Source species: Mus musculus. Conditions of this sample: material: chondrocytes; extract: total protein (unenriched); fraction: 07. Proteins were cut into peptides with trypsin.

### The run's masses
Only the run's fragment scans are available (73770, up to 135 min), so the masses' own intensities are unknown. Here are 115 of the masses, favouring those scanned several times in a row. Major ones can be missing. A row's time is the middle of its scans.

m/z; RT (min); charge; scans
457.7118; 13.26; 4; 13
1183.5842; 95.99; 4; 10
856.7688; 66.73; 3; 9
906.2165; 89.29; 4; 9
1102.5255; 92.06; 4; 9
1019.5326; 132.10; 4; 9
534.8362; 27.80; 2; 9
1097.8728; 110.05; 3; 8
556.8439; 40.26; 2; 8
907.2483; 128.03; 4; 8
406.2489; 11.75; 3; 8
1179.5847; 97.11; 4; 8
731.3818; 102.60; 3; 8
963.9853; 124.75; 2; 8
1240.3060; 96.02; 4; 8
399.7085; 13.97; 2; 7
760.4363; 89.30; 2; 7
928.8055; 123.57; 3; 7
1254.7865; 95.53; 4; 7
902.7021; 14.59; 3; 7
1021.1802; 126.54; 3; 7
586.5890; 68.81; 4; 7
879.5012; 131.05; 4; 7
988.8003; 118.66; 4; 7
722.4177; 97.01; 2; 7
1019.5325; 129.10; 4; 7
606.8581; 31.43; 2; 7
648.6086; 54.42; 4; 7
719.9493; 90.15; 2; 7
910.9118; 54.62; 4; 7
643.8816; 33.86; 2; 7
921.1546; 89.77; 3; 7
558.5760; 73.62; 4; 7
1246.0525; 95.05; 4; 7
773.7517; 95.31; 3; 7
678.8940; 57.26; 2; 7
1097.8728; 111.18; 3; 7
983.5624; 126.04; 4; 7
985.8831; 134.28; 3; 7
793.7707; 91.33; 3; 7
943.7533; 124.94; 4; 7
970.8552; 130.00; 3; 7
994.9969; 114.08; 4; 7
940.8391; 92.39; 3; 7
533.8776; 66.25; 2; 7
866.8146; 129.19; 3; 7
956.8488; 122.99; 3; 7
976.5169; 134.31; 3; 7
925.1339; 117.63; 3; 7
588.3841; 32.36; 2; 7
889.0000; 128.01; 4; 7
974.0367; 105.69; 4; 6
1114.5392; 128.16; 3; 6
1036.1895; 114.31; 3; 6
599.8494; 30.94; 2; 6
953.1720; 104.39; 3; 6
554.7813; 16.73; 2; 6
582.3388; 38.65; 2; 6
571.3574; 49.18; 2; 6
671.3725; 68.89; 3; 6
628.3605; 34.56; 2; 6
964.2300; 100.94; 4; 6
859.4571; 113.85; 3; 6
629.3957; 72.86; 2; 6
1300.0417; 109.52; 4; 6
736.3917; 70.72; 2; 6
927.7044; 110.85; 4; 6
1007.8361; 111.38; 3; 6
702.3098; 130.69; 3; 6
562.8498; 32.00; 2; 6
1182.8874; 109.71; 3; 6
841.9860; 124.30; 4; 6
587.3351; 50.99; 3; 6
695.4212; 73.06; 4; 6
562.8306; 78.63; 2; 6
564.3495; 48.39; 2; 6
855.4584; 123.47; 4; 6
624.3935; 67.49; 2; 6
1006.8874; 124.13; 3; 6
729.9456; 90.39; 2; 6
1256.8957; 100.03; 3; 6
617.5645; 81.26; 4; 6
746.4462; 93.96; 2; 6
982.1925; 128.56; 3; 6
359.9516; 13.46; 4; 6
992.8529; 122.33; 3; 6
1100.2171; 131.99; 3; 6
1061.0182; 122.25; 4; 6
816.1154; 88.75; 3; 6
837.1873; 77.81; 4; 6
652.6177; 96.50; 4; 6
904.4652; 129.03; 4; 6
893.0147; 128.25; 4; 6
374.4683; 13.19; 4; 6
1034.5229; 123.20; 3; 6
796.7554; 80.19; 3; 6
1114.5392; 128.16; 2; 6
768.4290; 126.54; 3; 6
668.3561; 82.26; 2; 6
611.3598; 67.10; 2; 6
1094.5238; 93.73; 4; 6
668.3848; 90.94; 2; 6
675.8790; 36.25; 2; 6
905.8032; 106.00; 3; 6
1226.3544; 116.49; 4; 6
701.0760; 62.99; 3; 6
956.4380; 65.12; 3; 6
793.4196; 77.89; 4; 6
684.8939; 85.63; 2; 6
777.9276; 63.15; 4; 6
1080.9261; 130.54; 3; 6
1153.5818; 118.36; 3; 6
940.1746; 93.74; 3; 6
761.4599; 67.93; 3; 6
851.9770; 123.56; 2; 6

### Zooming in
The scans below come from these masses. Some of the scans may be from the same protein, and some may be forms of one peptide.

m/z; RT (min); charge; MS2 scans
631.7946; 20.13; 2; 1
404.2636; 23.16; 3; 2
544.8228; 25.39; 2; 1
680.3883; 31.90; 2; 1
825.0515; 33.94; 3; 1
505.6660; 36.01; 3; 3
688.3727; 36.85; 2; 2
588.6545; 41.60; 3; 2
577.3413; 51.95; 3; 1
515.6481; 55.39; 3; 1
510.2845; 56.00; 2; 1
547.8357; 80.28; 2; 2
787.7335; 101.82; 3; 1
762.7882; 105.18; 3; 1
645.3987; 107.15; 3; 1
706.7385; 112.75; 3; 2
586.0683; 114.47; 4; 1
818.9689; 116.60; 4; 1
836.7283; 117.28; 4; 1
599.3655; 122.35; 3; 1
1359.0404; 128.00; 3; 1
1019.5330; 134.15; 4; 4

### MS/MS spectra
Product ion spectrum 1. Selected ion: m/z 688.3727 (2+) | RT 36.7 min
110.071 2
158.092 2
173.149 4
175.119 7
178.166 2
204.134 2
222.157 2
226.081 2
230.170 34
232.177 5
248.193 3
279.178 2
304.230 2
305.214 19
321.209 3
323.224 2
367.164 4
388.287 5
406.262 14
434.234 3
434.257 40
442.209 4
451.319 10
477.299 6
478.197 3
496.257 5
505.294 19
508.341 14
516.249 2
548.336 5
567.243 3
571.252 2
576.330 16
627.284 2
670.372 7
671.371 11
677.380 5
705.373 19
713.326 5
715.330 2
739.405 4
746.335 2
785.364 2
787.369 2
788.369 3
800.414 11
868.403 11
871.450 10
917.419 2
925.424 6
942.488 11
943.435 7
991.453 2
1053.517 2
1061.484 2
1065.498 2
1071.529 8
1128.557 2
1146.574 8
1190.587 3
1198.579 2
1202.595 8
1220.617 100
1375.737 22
Leading candidate: (tmtpro)-EAAEM(diox)GK(tmtpro)
Estimated probability: 90%
Runners-up: -
Ions assigned:
b1: 434.257
precursor: 1375.737
whole tag: 305.214
b4: 705.373
b2: 505.294
b3: 576.330
y2: 508.341
a1: 406.262
y6: 942.488
b5: 868.403
y3: 671.371
y4: 800.414
y1: 451.319
y5: 871.450
a2: 477.299
b6: 925.424
a4: 677.380
a3: 548.336

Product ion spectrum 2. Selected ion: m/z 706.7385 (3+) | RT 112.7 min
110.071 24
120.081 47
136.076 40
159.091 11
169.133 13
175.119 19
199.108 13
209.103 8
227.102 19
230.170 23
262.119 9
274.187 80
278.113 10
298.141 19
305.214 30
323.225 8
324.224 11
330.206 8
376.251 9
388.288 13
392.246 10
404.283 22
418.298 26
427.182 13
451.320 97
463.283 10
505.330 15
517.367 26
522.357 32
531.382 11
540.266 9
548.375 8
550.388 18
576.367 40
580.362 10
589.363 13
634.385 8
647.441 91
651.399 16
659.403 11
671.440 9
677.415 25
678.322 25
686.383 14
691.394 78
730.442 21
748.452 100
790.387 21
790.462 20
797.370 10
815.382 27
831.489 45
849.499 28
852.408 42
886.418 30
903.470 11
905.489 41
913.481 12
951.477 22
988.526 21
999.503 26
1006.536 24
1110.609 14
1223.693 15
Leading candidate: (tmtpro)-ASLTATFNLFPEAK(tmtpro)
Estimated probability: 99%
Runners-up: -
Ions assigned:
b5: 748.452
y1: 451.320
imm(F): 120.081
b6-H2O: 831.489
b3: 576.367
y2: 522.357
whole tag: 305.214
b6: 849.499
b4: 677.415
b5-H2O: 730.442
internal PEA: 298.141
y3: 651.399
y2-NH3: 505.330
b9: 1223.693
b8: 1110.609
b4-H2O: 659.403
b2: 463.283
b1: 376.251
a3: 548.375
Another precursor seems to contribute: (tmtpro)-SLADVDTILAHTMGDVR [z=3] - y1 175.119, y2 274.187, y6 678.322, b4 691.394, b5 790.462, y7 815.382, y8 886.418, b6 905.489, y9 999.503, b7 1006.536

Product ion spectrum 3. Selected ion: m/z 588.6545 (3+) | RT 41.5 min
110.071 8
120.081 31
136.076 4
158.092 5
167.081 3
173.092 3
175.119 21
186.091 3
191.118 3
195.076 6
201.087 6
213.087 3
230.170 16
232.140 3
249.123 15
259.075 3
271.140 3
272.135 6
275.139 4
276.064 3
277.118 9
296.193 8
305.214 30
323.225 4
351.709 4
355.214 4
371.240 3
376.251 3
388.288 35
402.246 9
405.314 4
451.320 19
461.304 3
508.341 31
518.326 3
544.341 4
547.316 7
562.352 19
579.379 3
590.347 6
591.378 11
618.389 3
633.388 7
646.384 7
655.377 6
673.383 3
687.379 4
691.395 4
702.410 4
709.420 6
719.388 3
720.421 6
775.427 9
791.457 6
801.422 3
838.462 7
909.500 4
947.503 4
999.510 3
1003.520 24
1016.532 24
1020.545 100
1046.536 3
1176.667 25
Leading candidate: FEK(tmtpro)EAAEM(ox)GK(tmtpro)
Estimated probability: 99%
Runners-up: -
Ions assigned:
imm(F): 120.081
y2: 508.341
whole tag: 305.214
y1: 451.320
a2: 249.123
y3-CH4SO: 591.378
b2: 277.118
b4: 838.462
internal K(tmtpro)EA: 633.388
y4-CH4SO: 720.421
y5-CH4SO: 791.457
y3: 655.377
b3: 709.420
internal EK(tmtpro)E: 691.395
b3(2+): 355.214
b5: 909.500
internal EK(tmtpro)E-H2O: 673.383

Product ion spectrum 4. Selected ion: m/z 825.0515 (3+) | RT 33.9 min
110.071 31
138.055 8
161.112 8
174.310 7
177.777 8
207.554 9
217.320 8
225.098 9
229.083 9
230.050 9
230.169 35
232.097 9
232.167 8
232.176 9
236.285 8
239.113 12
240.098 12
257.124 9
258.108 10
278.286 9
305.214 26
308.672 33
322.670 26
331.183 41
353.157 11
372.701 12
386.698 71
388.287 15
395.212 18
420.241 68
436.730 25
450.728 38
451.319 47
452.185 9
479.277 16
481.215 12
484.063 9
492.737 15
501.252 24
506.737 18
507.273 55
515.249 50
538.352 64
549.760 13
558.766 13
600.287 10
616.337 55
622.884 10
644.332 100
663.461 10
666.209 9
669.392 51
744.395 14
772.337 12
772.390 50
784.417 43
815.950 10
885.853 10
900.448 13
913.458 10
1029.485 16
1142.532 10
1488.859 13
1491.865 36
Leading candidate: (tmtpro)-DSHQQESTNNDEDMSK(tmtpro)
Estimated probability: 99%
Runners-up: -
Ions assigned:
b3: 644.332
b4(2+): 386.698
b1: 420.241
y2: 538.352
b2: 507.273
a3: 616.337
y3: 669.392
b4: 772.390
b6(2+): 515.249
y1: 451.319
y4: 784.417
b5(2+): 450.728
imm(H): 110.071
whole tag: 305.214
b3(2+): 322.670
b6-NH3(2+): 506.737
a2: 479.277
b6: 1029.485
a4: 744.395
b7(2+): 558.766
b5: 900.448
b7-H2O(2+): 549.760
b11-NH3(2+): 772.337
internal SHQQ: 481.215
internal QE-H2O: 240.098
internal SHQ: 353.157
y5: 913.458
b8-H2O(2+): 600.287
internal QE: 258.108
y7: 1142.532
internal QQ: 257.124
internal SH: 225.098

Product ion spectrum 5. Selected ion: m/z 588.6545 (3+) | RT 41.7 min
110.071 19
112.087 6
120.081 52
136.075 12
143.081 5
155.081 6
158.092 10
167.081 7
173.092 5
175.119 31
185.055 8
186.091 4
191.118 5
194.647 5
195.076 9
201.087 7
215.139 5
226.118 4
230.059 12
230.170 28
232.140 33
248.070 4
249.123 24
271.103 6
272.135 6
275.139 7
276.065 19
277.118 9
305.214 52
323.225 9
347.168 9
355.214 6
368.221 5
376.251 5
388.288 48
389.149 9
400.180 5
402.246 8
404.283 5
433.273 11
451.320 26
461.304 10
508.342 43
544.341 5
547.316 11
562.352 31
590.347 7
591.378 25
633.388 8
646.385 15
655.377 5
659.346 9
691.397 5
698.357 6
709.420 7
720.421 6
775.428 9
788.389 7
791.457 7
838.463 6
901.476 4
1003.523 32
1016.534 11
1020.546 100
The same precursor as scan 3 and at about the same time. Recurring here: that scan's b2, b3, b3(2+), b4, y1, y2 and y3.
Leading candidate: FEK(tmtpro)EAAEM(ox)GK(tmtpro)
Estimated probability: 75%
Runners-up: -
Ions assigned:
imm(F): 120.081
whole tag: 305.214
y2: 508.342
y1: 451.320
y3-CH4SO: 591.378
a2: 249.123
b2: 277.118
b3: 709.420
y5-CH4SO: 791.457
b3(2+): 355.214
y4-CH4SO: 720.421
b4: 838.463
y3: 655.377

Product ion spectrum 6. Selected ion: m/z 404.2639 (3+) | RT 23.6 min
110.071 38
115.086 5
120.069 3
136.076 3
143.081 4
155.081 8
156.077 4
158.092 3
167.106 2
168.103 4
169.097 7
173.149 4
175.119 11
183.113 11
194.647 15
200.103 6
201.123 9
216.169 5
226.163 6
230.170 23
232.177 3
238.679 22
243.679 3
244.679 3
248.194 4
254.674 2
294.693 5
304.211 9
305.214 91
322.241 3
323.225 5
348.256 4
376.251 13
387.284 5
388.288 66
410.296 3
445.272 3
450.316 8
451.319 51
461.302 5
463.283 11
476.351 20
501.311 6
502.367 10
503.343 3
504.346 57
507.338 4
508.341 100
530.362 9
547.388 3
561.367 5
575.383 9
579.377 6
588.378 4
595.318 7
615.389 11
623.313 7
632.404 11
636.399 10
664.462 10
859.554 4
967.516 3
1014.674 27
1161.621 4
Leading candidate: K(tmtpro)AAGAGK(tmtpro)
Estimated probability: 65%
Runners-up: -
Ions assigned:
y2: 508.341
whole tag: 305.214
b2: 504.346
y1: 451.319
a2: 476.351
b4: 632.404
y4: 636.399
b3: 575.383
y1(2+): 226.163
y3: 579.377
internal AAG: 200.103
y3-H2O: 561.367
a3: 547.388
y2(2+): 254.674

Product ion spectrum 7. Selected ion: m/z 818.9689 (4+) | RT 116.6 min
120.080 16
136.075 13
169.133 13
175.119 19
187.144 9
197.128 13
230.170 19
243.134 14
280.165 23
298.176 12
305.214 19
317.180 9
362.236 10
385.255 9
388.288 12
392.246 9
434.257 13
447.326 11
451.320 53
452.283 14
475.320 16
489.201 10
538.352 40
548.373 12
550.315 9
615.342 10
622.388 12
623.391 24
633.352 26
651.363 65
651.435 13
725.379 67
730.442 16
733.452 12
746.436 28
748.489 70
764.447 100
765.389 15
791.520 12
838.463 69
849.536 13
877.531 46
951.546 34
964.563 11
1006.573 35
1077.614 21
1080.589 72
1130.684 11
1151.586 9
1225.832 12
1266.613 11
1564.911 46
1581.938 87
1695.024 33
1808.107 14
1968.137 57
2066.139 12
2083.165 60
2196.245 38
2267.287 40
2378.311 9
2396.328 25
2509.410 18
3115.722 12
Leading candidate: (tmtpro)-SGTTLLEALDC(cam)ILPPTRPTDK(tmtpro)PLR
Estimated probability: 99%
Runners-up: -
Ions assigned:
b5: 764.447
y11: 1581.938
b4: 651.363
y15: 2083.165
y14: 1968.137
y11-NH3: 1564.911
b6: 877.531
y17: 2267.287
y16: 2196.245
b7: 1006.573
y12: 1695.024
b5-H2O: 746.436
b4-H2O: 633.352
y18: 2396.328
b8: 1077.614
y1: 175.119
whole tag: 305.214
y19: 2509.410
y13: 1808.107
internal LE: 243.134
a6: 849.536
y15-NH3: 2066.139
y7: 1130.684
y3: 385.255
b3: 550.315
b1: 392.246
y18-H2O: 2378.311

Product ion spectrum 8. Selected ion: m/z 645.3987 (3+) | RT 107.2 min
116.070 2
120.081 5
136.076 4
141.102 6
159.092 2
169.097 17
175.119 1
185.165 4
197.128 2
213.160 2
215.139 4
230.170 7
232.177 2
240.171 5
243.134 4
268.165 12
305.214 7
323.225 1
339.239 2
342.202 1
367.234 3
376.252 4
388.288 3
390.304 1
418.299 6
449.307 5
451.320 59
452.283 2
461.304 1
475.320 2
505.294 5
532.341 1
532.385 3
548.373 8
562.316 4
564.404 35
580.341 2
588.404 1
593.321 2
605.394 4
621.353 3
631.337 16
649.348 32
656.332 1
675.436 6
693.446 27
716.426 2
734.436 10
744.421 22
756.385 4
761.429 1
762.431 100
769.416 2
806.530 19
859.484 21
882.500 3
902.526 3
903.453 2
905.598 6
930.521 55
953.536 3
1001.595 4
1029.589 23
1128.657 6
Leading candidate: (tmtpro)-AEGSLPAVVIEIK(tmtpro)
Estimated probability: 99%
Runners-up: -
Ions assigned:
b5: 762.431
y1: 451.320
b7: 930.521
y2: 564.404
b4: 649.348
y3: 693.446
b8: 1029.589
b5-H2O: 744.421
b6: 859.484
y4: 806.530
internal PA: 169.097
b4-H2O: 631.337
internal PAV: 268.165
a5: 734.436
whole tag: 305.214
b9: 1128.657
y5: 905.598
y3-H2O: 675.436
internal PA-CO: 141.102
b2: 505.294
a8: 1001.595
b1: 376.252
internal VI-CO: 185.165
b3: 562.316
internal IE: 243.134
internal IE-CO: 215.139
internal PAVV: 367.234
a7: 902.526
a4: 621.353
internal VI: 213.160
internal VIE: 342.202

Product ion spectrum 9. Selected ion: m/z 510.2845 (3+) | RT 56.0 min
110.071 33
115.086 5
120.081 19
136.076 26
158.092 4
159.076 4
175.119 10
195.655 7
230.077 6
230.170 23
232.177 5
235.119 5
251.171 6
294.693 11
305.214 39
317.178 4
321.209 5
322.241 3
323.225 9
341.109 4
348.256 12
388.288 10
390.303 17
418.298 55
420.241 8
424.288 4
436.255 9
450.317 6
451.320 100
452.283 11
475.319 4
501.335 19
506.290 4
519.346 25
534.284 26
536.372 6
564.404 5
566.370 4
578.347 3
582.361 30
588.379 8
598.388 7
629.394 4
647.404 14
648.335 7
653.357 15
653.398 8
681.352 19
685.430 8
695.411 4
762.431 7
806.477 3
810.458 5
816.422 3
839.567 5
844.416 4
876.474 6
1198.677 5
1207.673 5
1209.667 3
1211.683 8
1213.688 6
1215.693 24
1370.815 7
Leading candidate: (tmtpro)-DNFYPHK(tmtpro)
Estimated probability: 98%
Runners-up: -
Ions assigned:
y1: 451.320
whole tag: 305.214
imm(H): 110.071
b2: 534.284
imm(Y): 136.076
imm(F): 120.081
b3: 681.352
a3: 653.357
y2(2+): 294.693
y2: 588.379
b1: 420.241
y3: 685.430
a2: 506.290
b4: 844.416
a4: 816.422

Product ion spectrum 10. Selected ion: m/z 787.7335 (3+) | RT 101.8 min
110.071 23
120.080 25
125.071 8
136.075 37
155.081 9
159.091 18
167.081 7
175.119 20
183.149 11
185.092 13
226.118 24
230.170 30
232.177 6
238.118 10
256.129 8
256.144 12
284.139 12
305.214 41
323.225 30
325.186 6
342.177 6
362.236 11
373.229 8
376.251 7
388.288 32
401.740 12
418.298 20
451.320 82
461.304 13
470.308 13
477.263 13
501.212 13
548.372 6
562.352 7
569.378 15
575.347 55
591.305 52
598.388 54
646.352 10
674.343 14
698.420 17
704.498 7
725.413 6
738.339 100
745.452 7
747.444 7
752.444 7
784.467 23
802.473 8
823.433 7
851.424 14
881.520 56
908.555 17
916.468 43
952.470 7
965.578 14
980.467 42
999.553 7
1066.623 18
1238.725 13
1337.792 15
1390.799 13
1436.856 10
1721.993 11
Leading candidate: (tmtpro)-GDNM(ox)LEPSANMPWFK(tmtpro)
Estimated probability: 99%
Runners-up: -
Ions assigned:
b4: 738.339
y1: 451.320
y4: 881.520
y2: 598.388
b3: 591.305
b6-CH4SO: 916.468
b6: 980.467
whole tag: 305.214
imm(F): 120.080
y3: 784.467
imm(W): 159.091
b4-CH4SO: 674.343
b5: 851.424
b2: 477.263
internal PSANM: 501.212
b1: 362.236
internal PSA-H2O: 238.118
internal PSA: 256.129
a6: 952.470
a5: 823.433

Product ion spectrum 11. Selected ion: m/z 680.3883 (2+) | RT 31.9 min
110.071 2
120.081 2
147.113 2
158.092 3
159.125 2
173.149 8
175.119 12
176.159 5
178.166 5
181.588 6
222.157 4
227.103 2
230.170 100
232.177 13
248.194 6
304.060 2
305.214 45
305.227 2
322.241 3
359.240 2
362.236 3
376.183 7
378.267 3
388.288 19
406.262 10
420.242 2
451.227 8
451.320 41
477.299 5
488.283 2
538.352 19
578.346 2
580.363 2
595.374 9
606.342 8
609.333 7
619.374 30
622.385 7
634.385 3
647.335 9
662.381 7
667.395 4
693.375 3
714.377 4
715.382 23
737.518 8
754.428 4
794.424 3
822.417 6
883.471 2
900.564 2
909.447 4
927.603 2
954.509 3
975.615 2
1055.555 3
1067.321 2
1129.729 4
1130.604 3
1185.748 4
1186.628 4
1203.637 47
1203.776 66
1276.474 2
Leading candidate: (tmtpro)-TAESESK(tmtpro)
Estimated probability: 90%
Runners-up: -
Ions assigned:
whole tag: 305.214
y1: 451.320
y2: 538.352
b1: 406.262
b3: 606.342
b5: 822.417
b2: 477.299
b6: 909.447
y4: 754.428
y3: 667.395
a1: 378.267
a5: 794.424
b4: 693.375
y6: 954.509
a3: 578.346
y5: 883.471

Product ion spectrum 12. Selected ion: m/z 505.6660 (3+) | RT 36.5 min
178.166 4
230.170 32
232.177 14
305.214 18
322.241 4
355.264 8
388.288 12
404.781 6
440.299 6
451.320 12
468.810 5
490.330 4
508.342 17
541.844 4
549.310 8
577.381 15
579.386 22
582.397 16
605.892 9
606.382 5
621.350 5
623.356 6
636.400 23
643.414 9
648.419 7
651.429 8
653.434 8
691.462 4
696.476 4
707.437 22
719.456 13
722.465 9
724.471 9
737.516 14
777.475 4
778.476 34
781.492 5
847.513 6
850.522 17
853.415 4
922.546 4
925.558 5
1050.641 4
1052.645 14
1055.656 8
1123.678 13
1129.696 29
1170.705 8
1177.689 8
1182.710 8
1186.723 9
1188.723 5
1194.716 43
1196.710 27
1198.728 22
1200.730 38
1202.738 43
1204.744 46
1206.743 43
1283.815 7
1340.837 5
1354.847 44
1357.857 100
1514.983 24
Leading candidate: (tmtpro)-K(tmtpro)AAGAGK(tmtpro)
Estimated probability: 99%
Runners-up: -
Ions assigned:
y6: 778.476
precursor: 1514.983
y4: 636.400
y5: 707.437
whole tag: 305.214
y2: 508.342
b1: 737.516
y1: 451.320
b2(2+): 404.781
b3(2+): 440.299
b4(2+): 468.810
y2-H2O: 490.330

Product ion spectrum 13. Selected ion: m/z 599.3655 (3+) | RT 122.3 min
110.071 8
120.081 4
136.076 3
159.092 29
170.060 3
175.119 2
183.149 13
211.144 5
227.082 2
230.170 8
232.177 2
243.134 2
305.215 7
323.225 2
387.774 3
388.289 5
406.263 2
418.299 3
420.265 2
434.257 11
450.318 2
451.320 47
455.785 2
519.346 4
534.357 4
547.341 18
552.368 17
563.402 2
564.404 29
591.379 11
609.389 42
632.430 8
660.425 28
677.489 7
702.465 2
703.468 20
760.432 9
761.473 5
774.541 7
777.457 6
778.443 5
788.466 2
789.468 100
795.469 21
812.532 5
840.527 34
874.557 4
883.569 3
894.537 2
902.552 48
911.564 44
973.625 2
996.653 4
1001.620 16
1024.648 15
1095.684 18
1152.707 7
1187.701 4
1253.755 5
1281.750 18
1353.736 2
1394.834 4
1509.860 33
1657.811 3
Leading candidate: (tmtpro)-ELLELVWGTK(tmtpro)
Estimated probability: 99%
Runners-up: -
Ions assigned:
b4: 789.468
b5: 902.552
y1: 451.320
y3: 609.389
imm(W): 159.092
b3: 660.425
y4: 795.469
b2: 547.341
y2: 552.368
b6: 1001.620
y3-H2O: 591.379
b1: 434.257
a3: 632.430
whole tag: 305.215
y4-H2O: 777.457
a4: 761.473
y4-NH3: 778.443
a5: 874.557
a2: 519.346
b7: 1187.701
y2-H2O: 534.357
internal LE: 243.134
a6: 973.625
a1: 406.263
y5: 894.537

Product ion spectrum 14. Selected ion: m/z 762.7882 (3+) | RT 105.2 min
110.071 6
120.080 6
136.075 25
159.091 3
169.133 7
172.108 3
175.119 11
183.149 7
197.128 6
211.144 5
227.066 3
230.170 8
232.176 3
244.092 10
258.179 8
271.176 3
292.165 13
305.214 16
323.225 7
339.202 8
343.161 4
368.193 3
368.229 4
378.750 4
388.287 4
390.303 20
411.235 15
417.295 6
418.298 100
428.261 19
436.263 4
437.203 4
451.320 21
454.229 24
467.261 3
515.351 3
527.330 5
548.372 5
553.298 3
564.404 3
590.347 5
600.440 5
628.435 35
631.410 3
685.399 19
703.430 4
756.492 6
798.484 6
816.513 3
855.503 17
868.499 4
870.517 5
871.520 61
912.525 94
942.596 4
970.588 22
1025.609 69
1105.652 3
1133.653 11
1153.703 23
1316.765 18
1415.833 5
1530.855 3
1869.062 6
Leading candidate: LPLQDVYK(tmtpro)IGGIGTVPVGR
Estimated probability: 98%
Runners-up: -
Ions assigned:
y10: 912.525
y11: 1025.609
imm(Y): 136.075
internal PLQD: 454.229
y7: 685.399
y4: 428.261
y9: 855.503
whole tag: 305.214
y4-NH3: 411.235
y1: 175.119
internal QD: 244.092
internal PLQ: 339.202
a2: 183.149
internal VP-CO: 169.133
internal VP: 197.128
y8: 798.484
y5: 527.330
b2: 211.144
internal QDV: 343.161
internal PLQDV: 553.298

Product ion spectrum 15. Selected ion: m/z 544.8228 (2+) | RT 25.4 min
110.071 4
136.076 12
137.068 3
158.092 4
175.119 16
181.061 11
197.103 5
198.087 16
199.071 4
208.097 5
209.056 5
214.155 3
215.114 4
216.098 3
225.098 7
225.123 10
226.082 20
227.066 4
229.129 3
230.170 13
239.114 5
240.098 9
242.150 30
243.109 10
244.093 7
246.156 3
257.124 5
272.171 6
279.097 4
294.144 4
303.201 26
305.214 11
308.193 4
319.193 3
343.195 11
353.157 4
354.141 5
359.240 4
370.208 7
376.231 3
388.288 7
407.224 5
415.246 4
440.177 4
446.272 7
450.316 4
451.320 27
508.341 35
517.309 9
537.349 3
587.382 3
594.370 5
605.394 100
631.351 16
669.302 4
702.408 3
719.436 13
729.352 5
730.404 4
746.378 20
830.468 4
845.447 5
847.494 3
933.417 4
Leading candidate: LQQNPGK(tmtpro)
Estimated probability: 99%
Runners-up: -
Ions assigned:
y3: 605.394
y2: 508.341
b2: 242.150
y1: 451.320
y4: 719.436
whole tag: 305.214
b2-NH3: 225.123
b3: 370.208
y5-NH3: 830.468
y4-NH3: 702.408
y3-H2O: 587.382
a2: 214.155
y5: 847.494

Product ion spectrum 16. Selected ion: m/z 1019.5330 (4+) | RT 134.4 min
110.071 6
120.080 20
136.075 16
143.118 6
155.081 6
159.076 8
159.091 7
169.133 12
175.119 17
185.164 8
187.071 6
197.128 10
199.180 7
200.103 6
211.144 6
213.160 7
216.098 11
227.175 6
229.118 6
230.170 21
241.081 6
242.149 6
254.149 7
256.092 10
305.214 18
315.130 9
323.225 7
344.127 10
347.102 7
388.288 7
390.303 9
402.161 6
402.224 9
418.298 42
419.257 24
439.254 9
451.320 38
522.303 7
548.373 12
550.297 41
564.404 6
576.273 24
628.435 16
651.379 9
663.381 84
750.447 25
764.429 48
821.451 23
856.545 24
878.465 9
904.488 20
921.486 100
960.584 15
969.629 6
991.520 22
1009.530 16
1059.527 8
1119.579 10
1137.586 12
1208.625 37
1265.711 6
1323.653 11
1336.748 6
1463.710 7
Leading candidate: (tmtpro)-NMITGTSQADC(cam)AVLIVAAGVGEFEAGISK(tmtpro)N(deam)GQTR
Estimated probability: 75%
Runners-up: -
Ions assigned:
b3: 663.381
b4: 764.429
b2: 550.297
b9: 1208.625
y5: 576.273
b1: 419.257
b5: 821.451
b7-H2O: 991.520
b6-H2O: 904.488
imm(F): 120.080
whole tag: 305.214
y1: 175.119
b7: 1009.530
b8: 1137.586
b10: 1323.653
internal SQ: 216.098
b8-H2O: 1119.579
internal QAD: 315.130
internal VL-CO: 185.164
internal TG: 159.076
internal VL: 213.160
internal LI-CO: 199.180
a2: 522.303
internal ADC(cam): 347.102
y10: 1336.748
internal QA: 200.103
y9: 1265.711
internal VAA: 242.149
internal AD: 187.071
internal LI: 227.175
internal SQAD: 402.161

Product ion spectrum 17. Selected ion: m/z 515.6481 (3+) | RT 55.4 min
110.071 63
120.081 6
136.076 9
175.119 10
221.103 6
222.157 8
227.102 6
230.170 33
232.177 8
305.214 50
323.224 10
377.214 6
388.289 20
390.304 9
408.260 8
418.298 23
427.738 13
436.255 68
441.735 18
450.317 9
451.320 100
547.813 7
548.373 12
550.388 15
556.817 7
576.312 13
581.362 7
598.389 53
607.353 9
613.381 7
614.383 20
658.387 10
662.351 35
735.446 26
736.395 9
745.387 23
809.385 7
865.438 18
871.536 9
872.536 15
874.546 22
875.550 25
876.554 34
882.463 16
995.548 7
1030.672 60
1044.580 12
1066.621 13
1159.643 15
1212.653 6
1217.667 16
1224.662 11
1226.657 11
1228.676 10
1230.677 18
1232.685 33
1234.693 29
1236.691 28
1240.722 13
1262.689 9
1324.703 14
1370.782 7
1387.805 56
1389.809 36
Leading candidate: (tmtpro)-RYEEIVK(tmtpro)
Estimated probability: 98%
Runners-up: -
Ions assigned:
y1: 451.320
whole tag: 305.214
b4(2+): 441.735
b4-NH3: 865.438
b4: 882.463
y2: 550.388
b3-NH3: 736.395
imm(Y): 136.076
b2-NH3: 607.353
b5: 995.548
b6(2+): 547.813
b3(2+): 377.214

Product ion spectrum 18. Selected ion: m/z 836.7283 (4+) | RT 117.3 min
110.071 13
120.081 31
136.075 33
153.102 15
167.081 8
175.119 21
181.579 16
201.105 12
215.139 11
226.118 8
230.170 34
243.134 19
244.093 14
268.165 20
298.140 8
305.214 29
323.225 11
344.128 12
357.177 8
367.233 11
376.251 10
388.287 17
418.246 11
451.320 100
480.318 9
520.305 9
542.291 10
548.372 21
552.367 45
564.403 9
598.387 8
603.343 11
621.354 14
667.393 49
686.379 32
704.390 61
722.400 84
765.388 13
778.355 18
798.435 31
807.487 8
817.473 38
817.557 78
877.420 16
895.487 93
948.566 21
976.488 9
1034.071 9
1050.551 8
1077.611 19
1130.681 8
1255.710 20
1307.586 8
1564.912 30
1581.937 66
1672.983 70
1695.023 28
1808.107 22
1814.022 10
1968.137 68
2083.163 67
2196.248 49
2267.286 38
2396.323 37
Against scan 7, the neutral mass is about 71.04 Da heavier. Recurring here: that scan's y11, y12, y13, y14, y15, y16, y17 and y18. Moved by the same mass: scan 7's b3 to 621.354 (b4 here), b4 to 722.400 (b5 here), b6 to 948.566 (b7 here), b7 to 1077.611 (b8 here).
Leading candidate: (tmtpro)-ASGTTLLEALDC(cam)ILPPTRPTDK(tmtpro)PLR
Estimated probability: 99%
Runners-up: -
Ions assigned:
b5: 722.400
y4: 817.557
y14: 1968.137
y15: 2083.163
y11: 1581.937
b5-H2O: 704.390
y16: 2196.248
b6-H2O: 817.473
y17: 2267.286
y18: 2396.323
y11-NH3: 1564.912
whole tag: 305.214
y12: 1695.023
y13: 1808.107
b7: 948.566
y1: 175.119
b8: 1077.611
internal LE: 243.134
b4: 621.354
internal TL: 215.139
b4-H2O: 603.343
b1: 376.251
b3: 520.305
y7: 1130.681

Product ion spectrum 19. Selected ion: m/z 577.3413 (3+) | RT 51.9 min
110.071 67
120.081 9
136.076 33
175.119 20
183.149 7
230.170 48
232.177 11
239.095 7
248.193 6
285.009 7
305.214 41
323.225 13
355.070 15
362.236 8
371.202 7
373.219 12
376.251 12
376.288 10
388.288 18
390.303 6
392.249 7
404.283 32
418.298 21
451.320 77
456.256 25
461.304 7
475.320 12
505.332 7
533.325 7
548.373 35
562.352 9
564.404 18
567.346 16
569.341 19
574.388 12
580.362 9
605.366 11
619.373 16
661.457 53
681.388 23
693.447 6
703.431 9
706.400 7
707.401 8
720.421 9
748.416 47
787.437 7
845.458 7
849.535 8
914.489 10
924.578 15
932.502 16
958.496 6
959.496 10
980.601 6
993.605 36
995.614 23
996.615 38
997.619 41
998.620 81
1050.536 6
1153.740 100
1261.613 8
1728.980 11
Leading candidate: (tmtpro)-LGSGEPSHPIK(tmtpro)
Estimated probability: 99%
Runners-up: -
Ions assigned:
y1: 451.320
imm(H): 110.071
y3: 661.457
b5: 748.416
whole tag: 305.214
b1: 418.298
y2: 564.404
b4: 619.373
b7: 932.502
b2: 475.320
b7-H2O: 914.489
a5: 720.421
b3: 562.352
a1: 390.303

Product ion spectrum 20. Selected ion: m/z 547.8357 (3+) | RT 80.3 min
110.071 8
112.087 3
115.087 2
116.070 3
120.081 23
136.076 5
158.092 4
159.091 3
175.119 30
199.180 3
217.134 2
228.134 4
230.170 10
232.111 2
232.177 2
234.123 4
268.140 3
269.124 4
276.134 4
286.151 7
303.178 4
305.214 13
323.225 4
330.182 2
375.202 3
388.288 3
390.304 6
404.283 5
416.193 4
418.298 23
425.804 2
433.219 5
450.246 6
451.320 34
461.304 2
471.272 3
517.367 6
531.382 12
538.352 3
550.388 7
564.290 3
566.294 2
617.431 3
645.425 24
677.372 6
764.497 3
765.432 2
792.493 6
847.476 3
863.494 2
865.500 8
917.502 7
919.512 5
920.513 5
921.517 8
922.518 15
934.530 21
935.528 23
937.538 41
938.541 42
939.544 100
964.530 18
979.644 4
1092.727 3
Leading candidate: unidentified

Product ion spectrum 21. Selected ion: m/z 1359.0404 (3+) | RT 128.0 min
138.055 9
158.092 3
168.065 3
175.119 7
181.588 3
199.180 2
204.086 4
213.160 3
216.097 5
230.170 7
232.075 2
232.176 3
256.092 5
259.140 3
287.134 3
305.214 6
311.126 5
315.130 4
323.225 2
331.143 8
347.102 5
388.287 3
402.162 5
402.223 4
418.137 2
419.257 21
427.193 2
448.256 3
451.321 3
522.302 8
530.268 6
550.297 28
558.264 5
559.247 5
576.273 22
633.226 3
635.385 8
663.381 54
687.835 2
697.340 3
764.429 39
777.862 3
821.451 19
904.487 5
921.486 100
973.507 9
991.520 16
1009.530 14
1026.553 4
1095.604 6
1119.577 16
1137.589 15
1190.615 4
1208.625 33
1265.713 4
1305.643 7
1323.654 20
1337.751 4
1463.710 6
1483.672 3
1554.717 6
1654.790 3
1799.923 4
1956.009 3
Leading candidate: (tmtpro)-NMITGTSQADC(cam)AVLIVAAGVGEFEAGISK(tmtpro)N(deam)GQTR
Estimated probability: 75%
Runners-up: (tmtpro)-NMITGTSQADC(cam)AVLIVAAGVGEFEAGISK(tmtpro)NGQ(deam)TR (prob. 5%)
Too few site-determining ions to place the modification firmly.
Ions assigned (first sequence):
b3: 663.381
b4: 764.429
b9: 1208.625
b2: 550.297
y5: 576.273
b1: 419.257
b10: 1323.654
b5: 821.451
b8-H2O: 1119.577
b7-H2O: 991.520
b8: 1137.589
b7: 1009.530
a3: 635.385
internal C(cam)AV: 331.143
a2: 522.302
b10-H2O: 1305.643
y1: 175.119
y7: 1095.604
whole tag: 305.214
b12: 1554.717
y5-H2O: 558.264
internal SQAD: 402.162
internal ADC(cam): 347.102
b6-H2O: 904.487
internal SQ: 216.097
y5-NH3: 559.247
internal QAD: 315.130
y9: 1265.713
b9-H2O: 1190.615
y2-NH3: 259.140
b11: 1483.672
y1-NH3: 158.092
internal VL: 213.160
internal SQA: 287.134
internal ADC(cam)A: 418.137
internal C(cam)A: 232.075

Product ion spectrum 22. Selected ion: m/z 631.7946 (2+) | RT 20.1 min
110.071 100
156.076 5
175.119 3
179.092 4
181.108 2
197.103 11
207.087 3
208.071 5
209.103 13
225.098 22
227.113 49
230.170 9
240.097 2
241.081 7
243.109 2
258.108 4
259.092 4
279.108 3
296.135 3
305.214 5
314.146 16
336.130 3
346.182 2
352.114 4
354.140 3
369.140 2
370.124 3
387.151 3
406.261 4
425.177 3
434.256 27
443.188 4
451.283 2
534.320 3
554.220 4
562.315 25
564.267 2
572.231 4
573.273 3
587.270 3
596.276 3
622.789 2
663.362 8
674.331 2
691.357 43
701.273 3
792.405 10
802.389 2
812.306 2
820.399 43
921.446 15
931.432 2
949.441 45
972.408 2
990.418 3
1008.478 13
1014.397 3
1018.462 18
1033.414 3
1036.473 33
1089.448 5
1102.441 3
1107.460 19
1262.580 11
Leading candidate: (tmtpro)-EQEEESHA
Estimated probability: 99%
Runners-up: -
Ions assigned:
imm(H): 110.071
y2: 227.113
b5: 949.441
b4: 820.399
b3: 691.357
b6: 1036.473
b1: 434.256
b2: 562.315
internal SH: 225.098
b6-H2O: 1018.462
y3: 314.146
a5: 921.446
a6: 1008.478
y2-H2O: 209.103
internal SH-CO: 197.103
precursor: 1262.580
a4: 792.405
a3: 663.362
internal EE-H2O: 241.081
whole tag: 305.214
internal EE: 259.092
internal QE: 258.108
y4: 443.188
a1: 406.261
y5: 572.231
y5-H2O: 554.220
a2: 534.320
internal QEE: 387.151
internal SH-H2O: 207.087
y3-H2O: 296.135
internal ESH-H2O: 336.130
internal ESH: 354.140
b7(2+): 587.270
y6: 701.273
y4-H2O: 425.177
internal QEE-H2O: 369.140
y7-NH3: 812.306
b3-NH3: 674.331
precursor-H2O(2+): 622.789
internal QE-H2O: 240.097
b4-H2O: 802.389
b5-H2O: 931.432

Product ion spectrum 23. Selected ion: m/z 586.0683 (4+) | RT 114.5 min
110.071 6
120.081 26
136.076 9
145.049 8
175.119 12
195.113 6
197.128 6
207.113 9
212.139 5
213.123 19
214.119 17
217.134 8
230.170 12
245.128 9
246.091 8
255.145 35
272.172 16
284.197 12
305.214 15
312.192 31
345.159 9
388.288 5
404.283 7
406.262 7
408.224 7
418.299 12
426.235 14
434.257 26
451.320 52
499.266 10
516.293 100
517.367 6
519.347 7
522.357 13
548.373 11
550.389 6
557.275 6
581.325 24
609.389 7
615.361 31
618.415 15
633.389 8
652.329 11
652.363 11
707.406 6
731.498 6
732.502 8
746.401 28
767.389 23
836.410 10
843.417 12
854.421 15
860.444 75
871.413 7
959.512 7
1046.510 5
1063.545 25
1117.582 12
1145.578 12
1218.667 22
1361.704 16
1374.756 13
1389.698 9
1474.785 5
Leading candidate: not identified

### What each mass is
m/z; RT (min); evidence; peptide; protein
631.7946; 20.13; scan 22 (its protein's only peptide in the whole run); (tmtpro)-EQEEESHA; Tdg (rests on one peptide)
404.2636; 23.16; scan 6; K(tmtpro)AAGAGK(tmtpro) (uncertain); Eef1a1 (or a close relative), if the peptide is right
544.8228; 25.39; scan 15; LQQNPGK(tmtpro); Tbc1d10a
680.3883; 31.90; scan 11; (tmtpro)-TAESESK(tmtpro); Parg
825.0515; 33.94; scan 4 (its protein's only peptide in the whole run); (tmtpro)-DSHQQESTNNDEDMSK(tmtpro); Penk (rests on one peptide)
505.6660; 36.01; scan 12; (tmtpro)-K(tmtpro)AAGAGK(tmtpro); Eef1a1 (or a close relative)
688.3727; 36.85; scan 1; (tmtpro)-EAAEM(diox)GK(tmtpro); Eef1a1 (or a close relative)
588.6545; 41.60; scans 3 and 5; FEK(tmtpro)EAAEM(ox)GK(tmtpro); Eef1a1 (or a close relative)
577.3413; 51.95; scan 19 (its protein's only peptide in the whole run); (tmtpro)-LGSGEPSHPIK(tmtpro); Ate1 (rests on one peptide)
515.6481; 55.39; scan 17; (tmtpro)-RYEEIVK(tmtpro); Eef1a1
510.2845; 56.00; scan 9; (tmtpro)-DNFYPHK(tmtpro); Parg
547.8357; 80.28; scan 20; not assigned; -
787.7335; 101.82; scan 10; (tmtpro)-GDNM(ox)LEPSANMPWFK(tmtpro); Eef1a1
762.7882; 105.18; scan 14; LPLQDVYK(tmtpro)IGGIGTVPVGR; Eef1a1 (or a close relative)
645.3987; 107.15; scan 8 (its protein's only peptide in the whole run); (tmtpro)-AEGSLPAVVIEIK(tmtpro); Slc30a1 (rests on one peptide)
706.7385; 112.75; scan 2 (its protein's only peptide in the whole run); (tmtpro)-ASLTATFNLFPEAK(tmtpro); Pomgnt1 (rests on one peptide)
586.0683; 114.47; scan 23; not assigned; -
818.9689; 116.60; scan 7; (tmtpro)-SGTTLLEALDC(cam)ILPPTRPTDK(tmtpro)PLR; Eef1a1
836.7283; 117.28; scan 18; (tmtpro)-ASGTTLLEALDC(cam)ILPPTRPTDK(tmtpro)PLR; Eef1a1
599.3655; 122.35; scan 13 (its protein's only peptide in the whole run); (tmtpro)-ELLELVWGTK(tmtpro); Mindy3 (rests on one peptide)
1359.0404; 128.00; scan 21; (tmtpro)-NMITGTSQADC(cam)AVLIVAAGVGEFEAGISK(tmtpro)N(deam)GQTR (uncertain); Eef1a1 (or a close relative), if the peptide is right
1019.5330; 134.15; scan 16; (tmtpro)-NMITGTSQADC(cam)AVLIVAAGVGEFEAGISK(tmtpro)N(deam)GQTR (uncertain); Eef1a1 (or a close relative), if the peptide is right

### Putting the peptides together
- Scans 1, 3, 7, 10, 12, 14, 17 and 18: 8 peptides of Elongation factor 1-alpha 1 (Eef1a1, P10126). These scans cover residues 42-51, 166-172, 198-212, 223-266 and 444-450 of its 462 residues. 4 of the peptides could also come from a close relative. Scans 5, 6, 16 and 21 may belong here too.
- Scans 9 and 11: 2 peptides of Poly(ADP-ribose) glycohydrolase (Parg, O88622). These scans cover residues 91-97 and 114-120 of its 969 residues.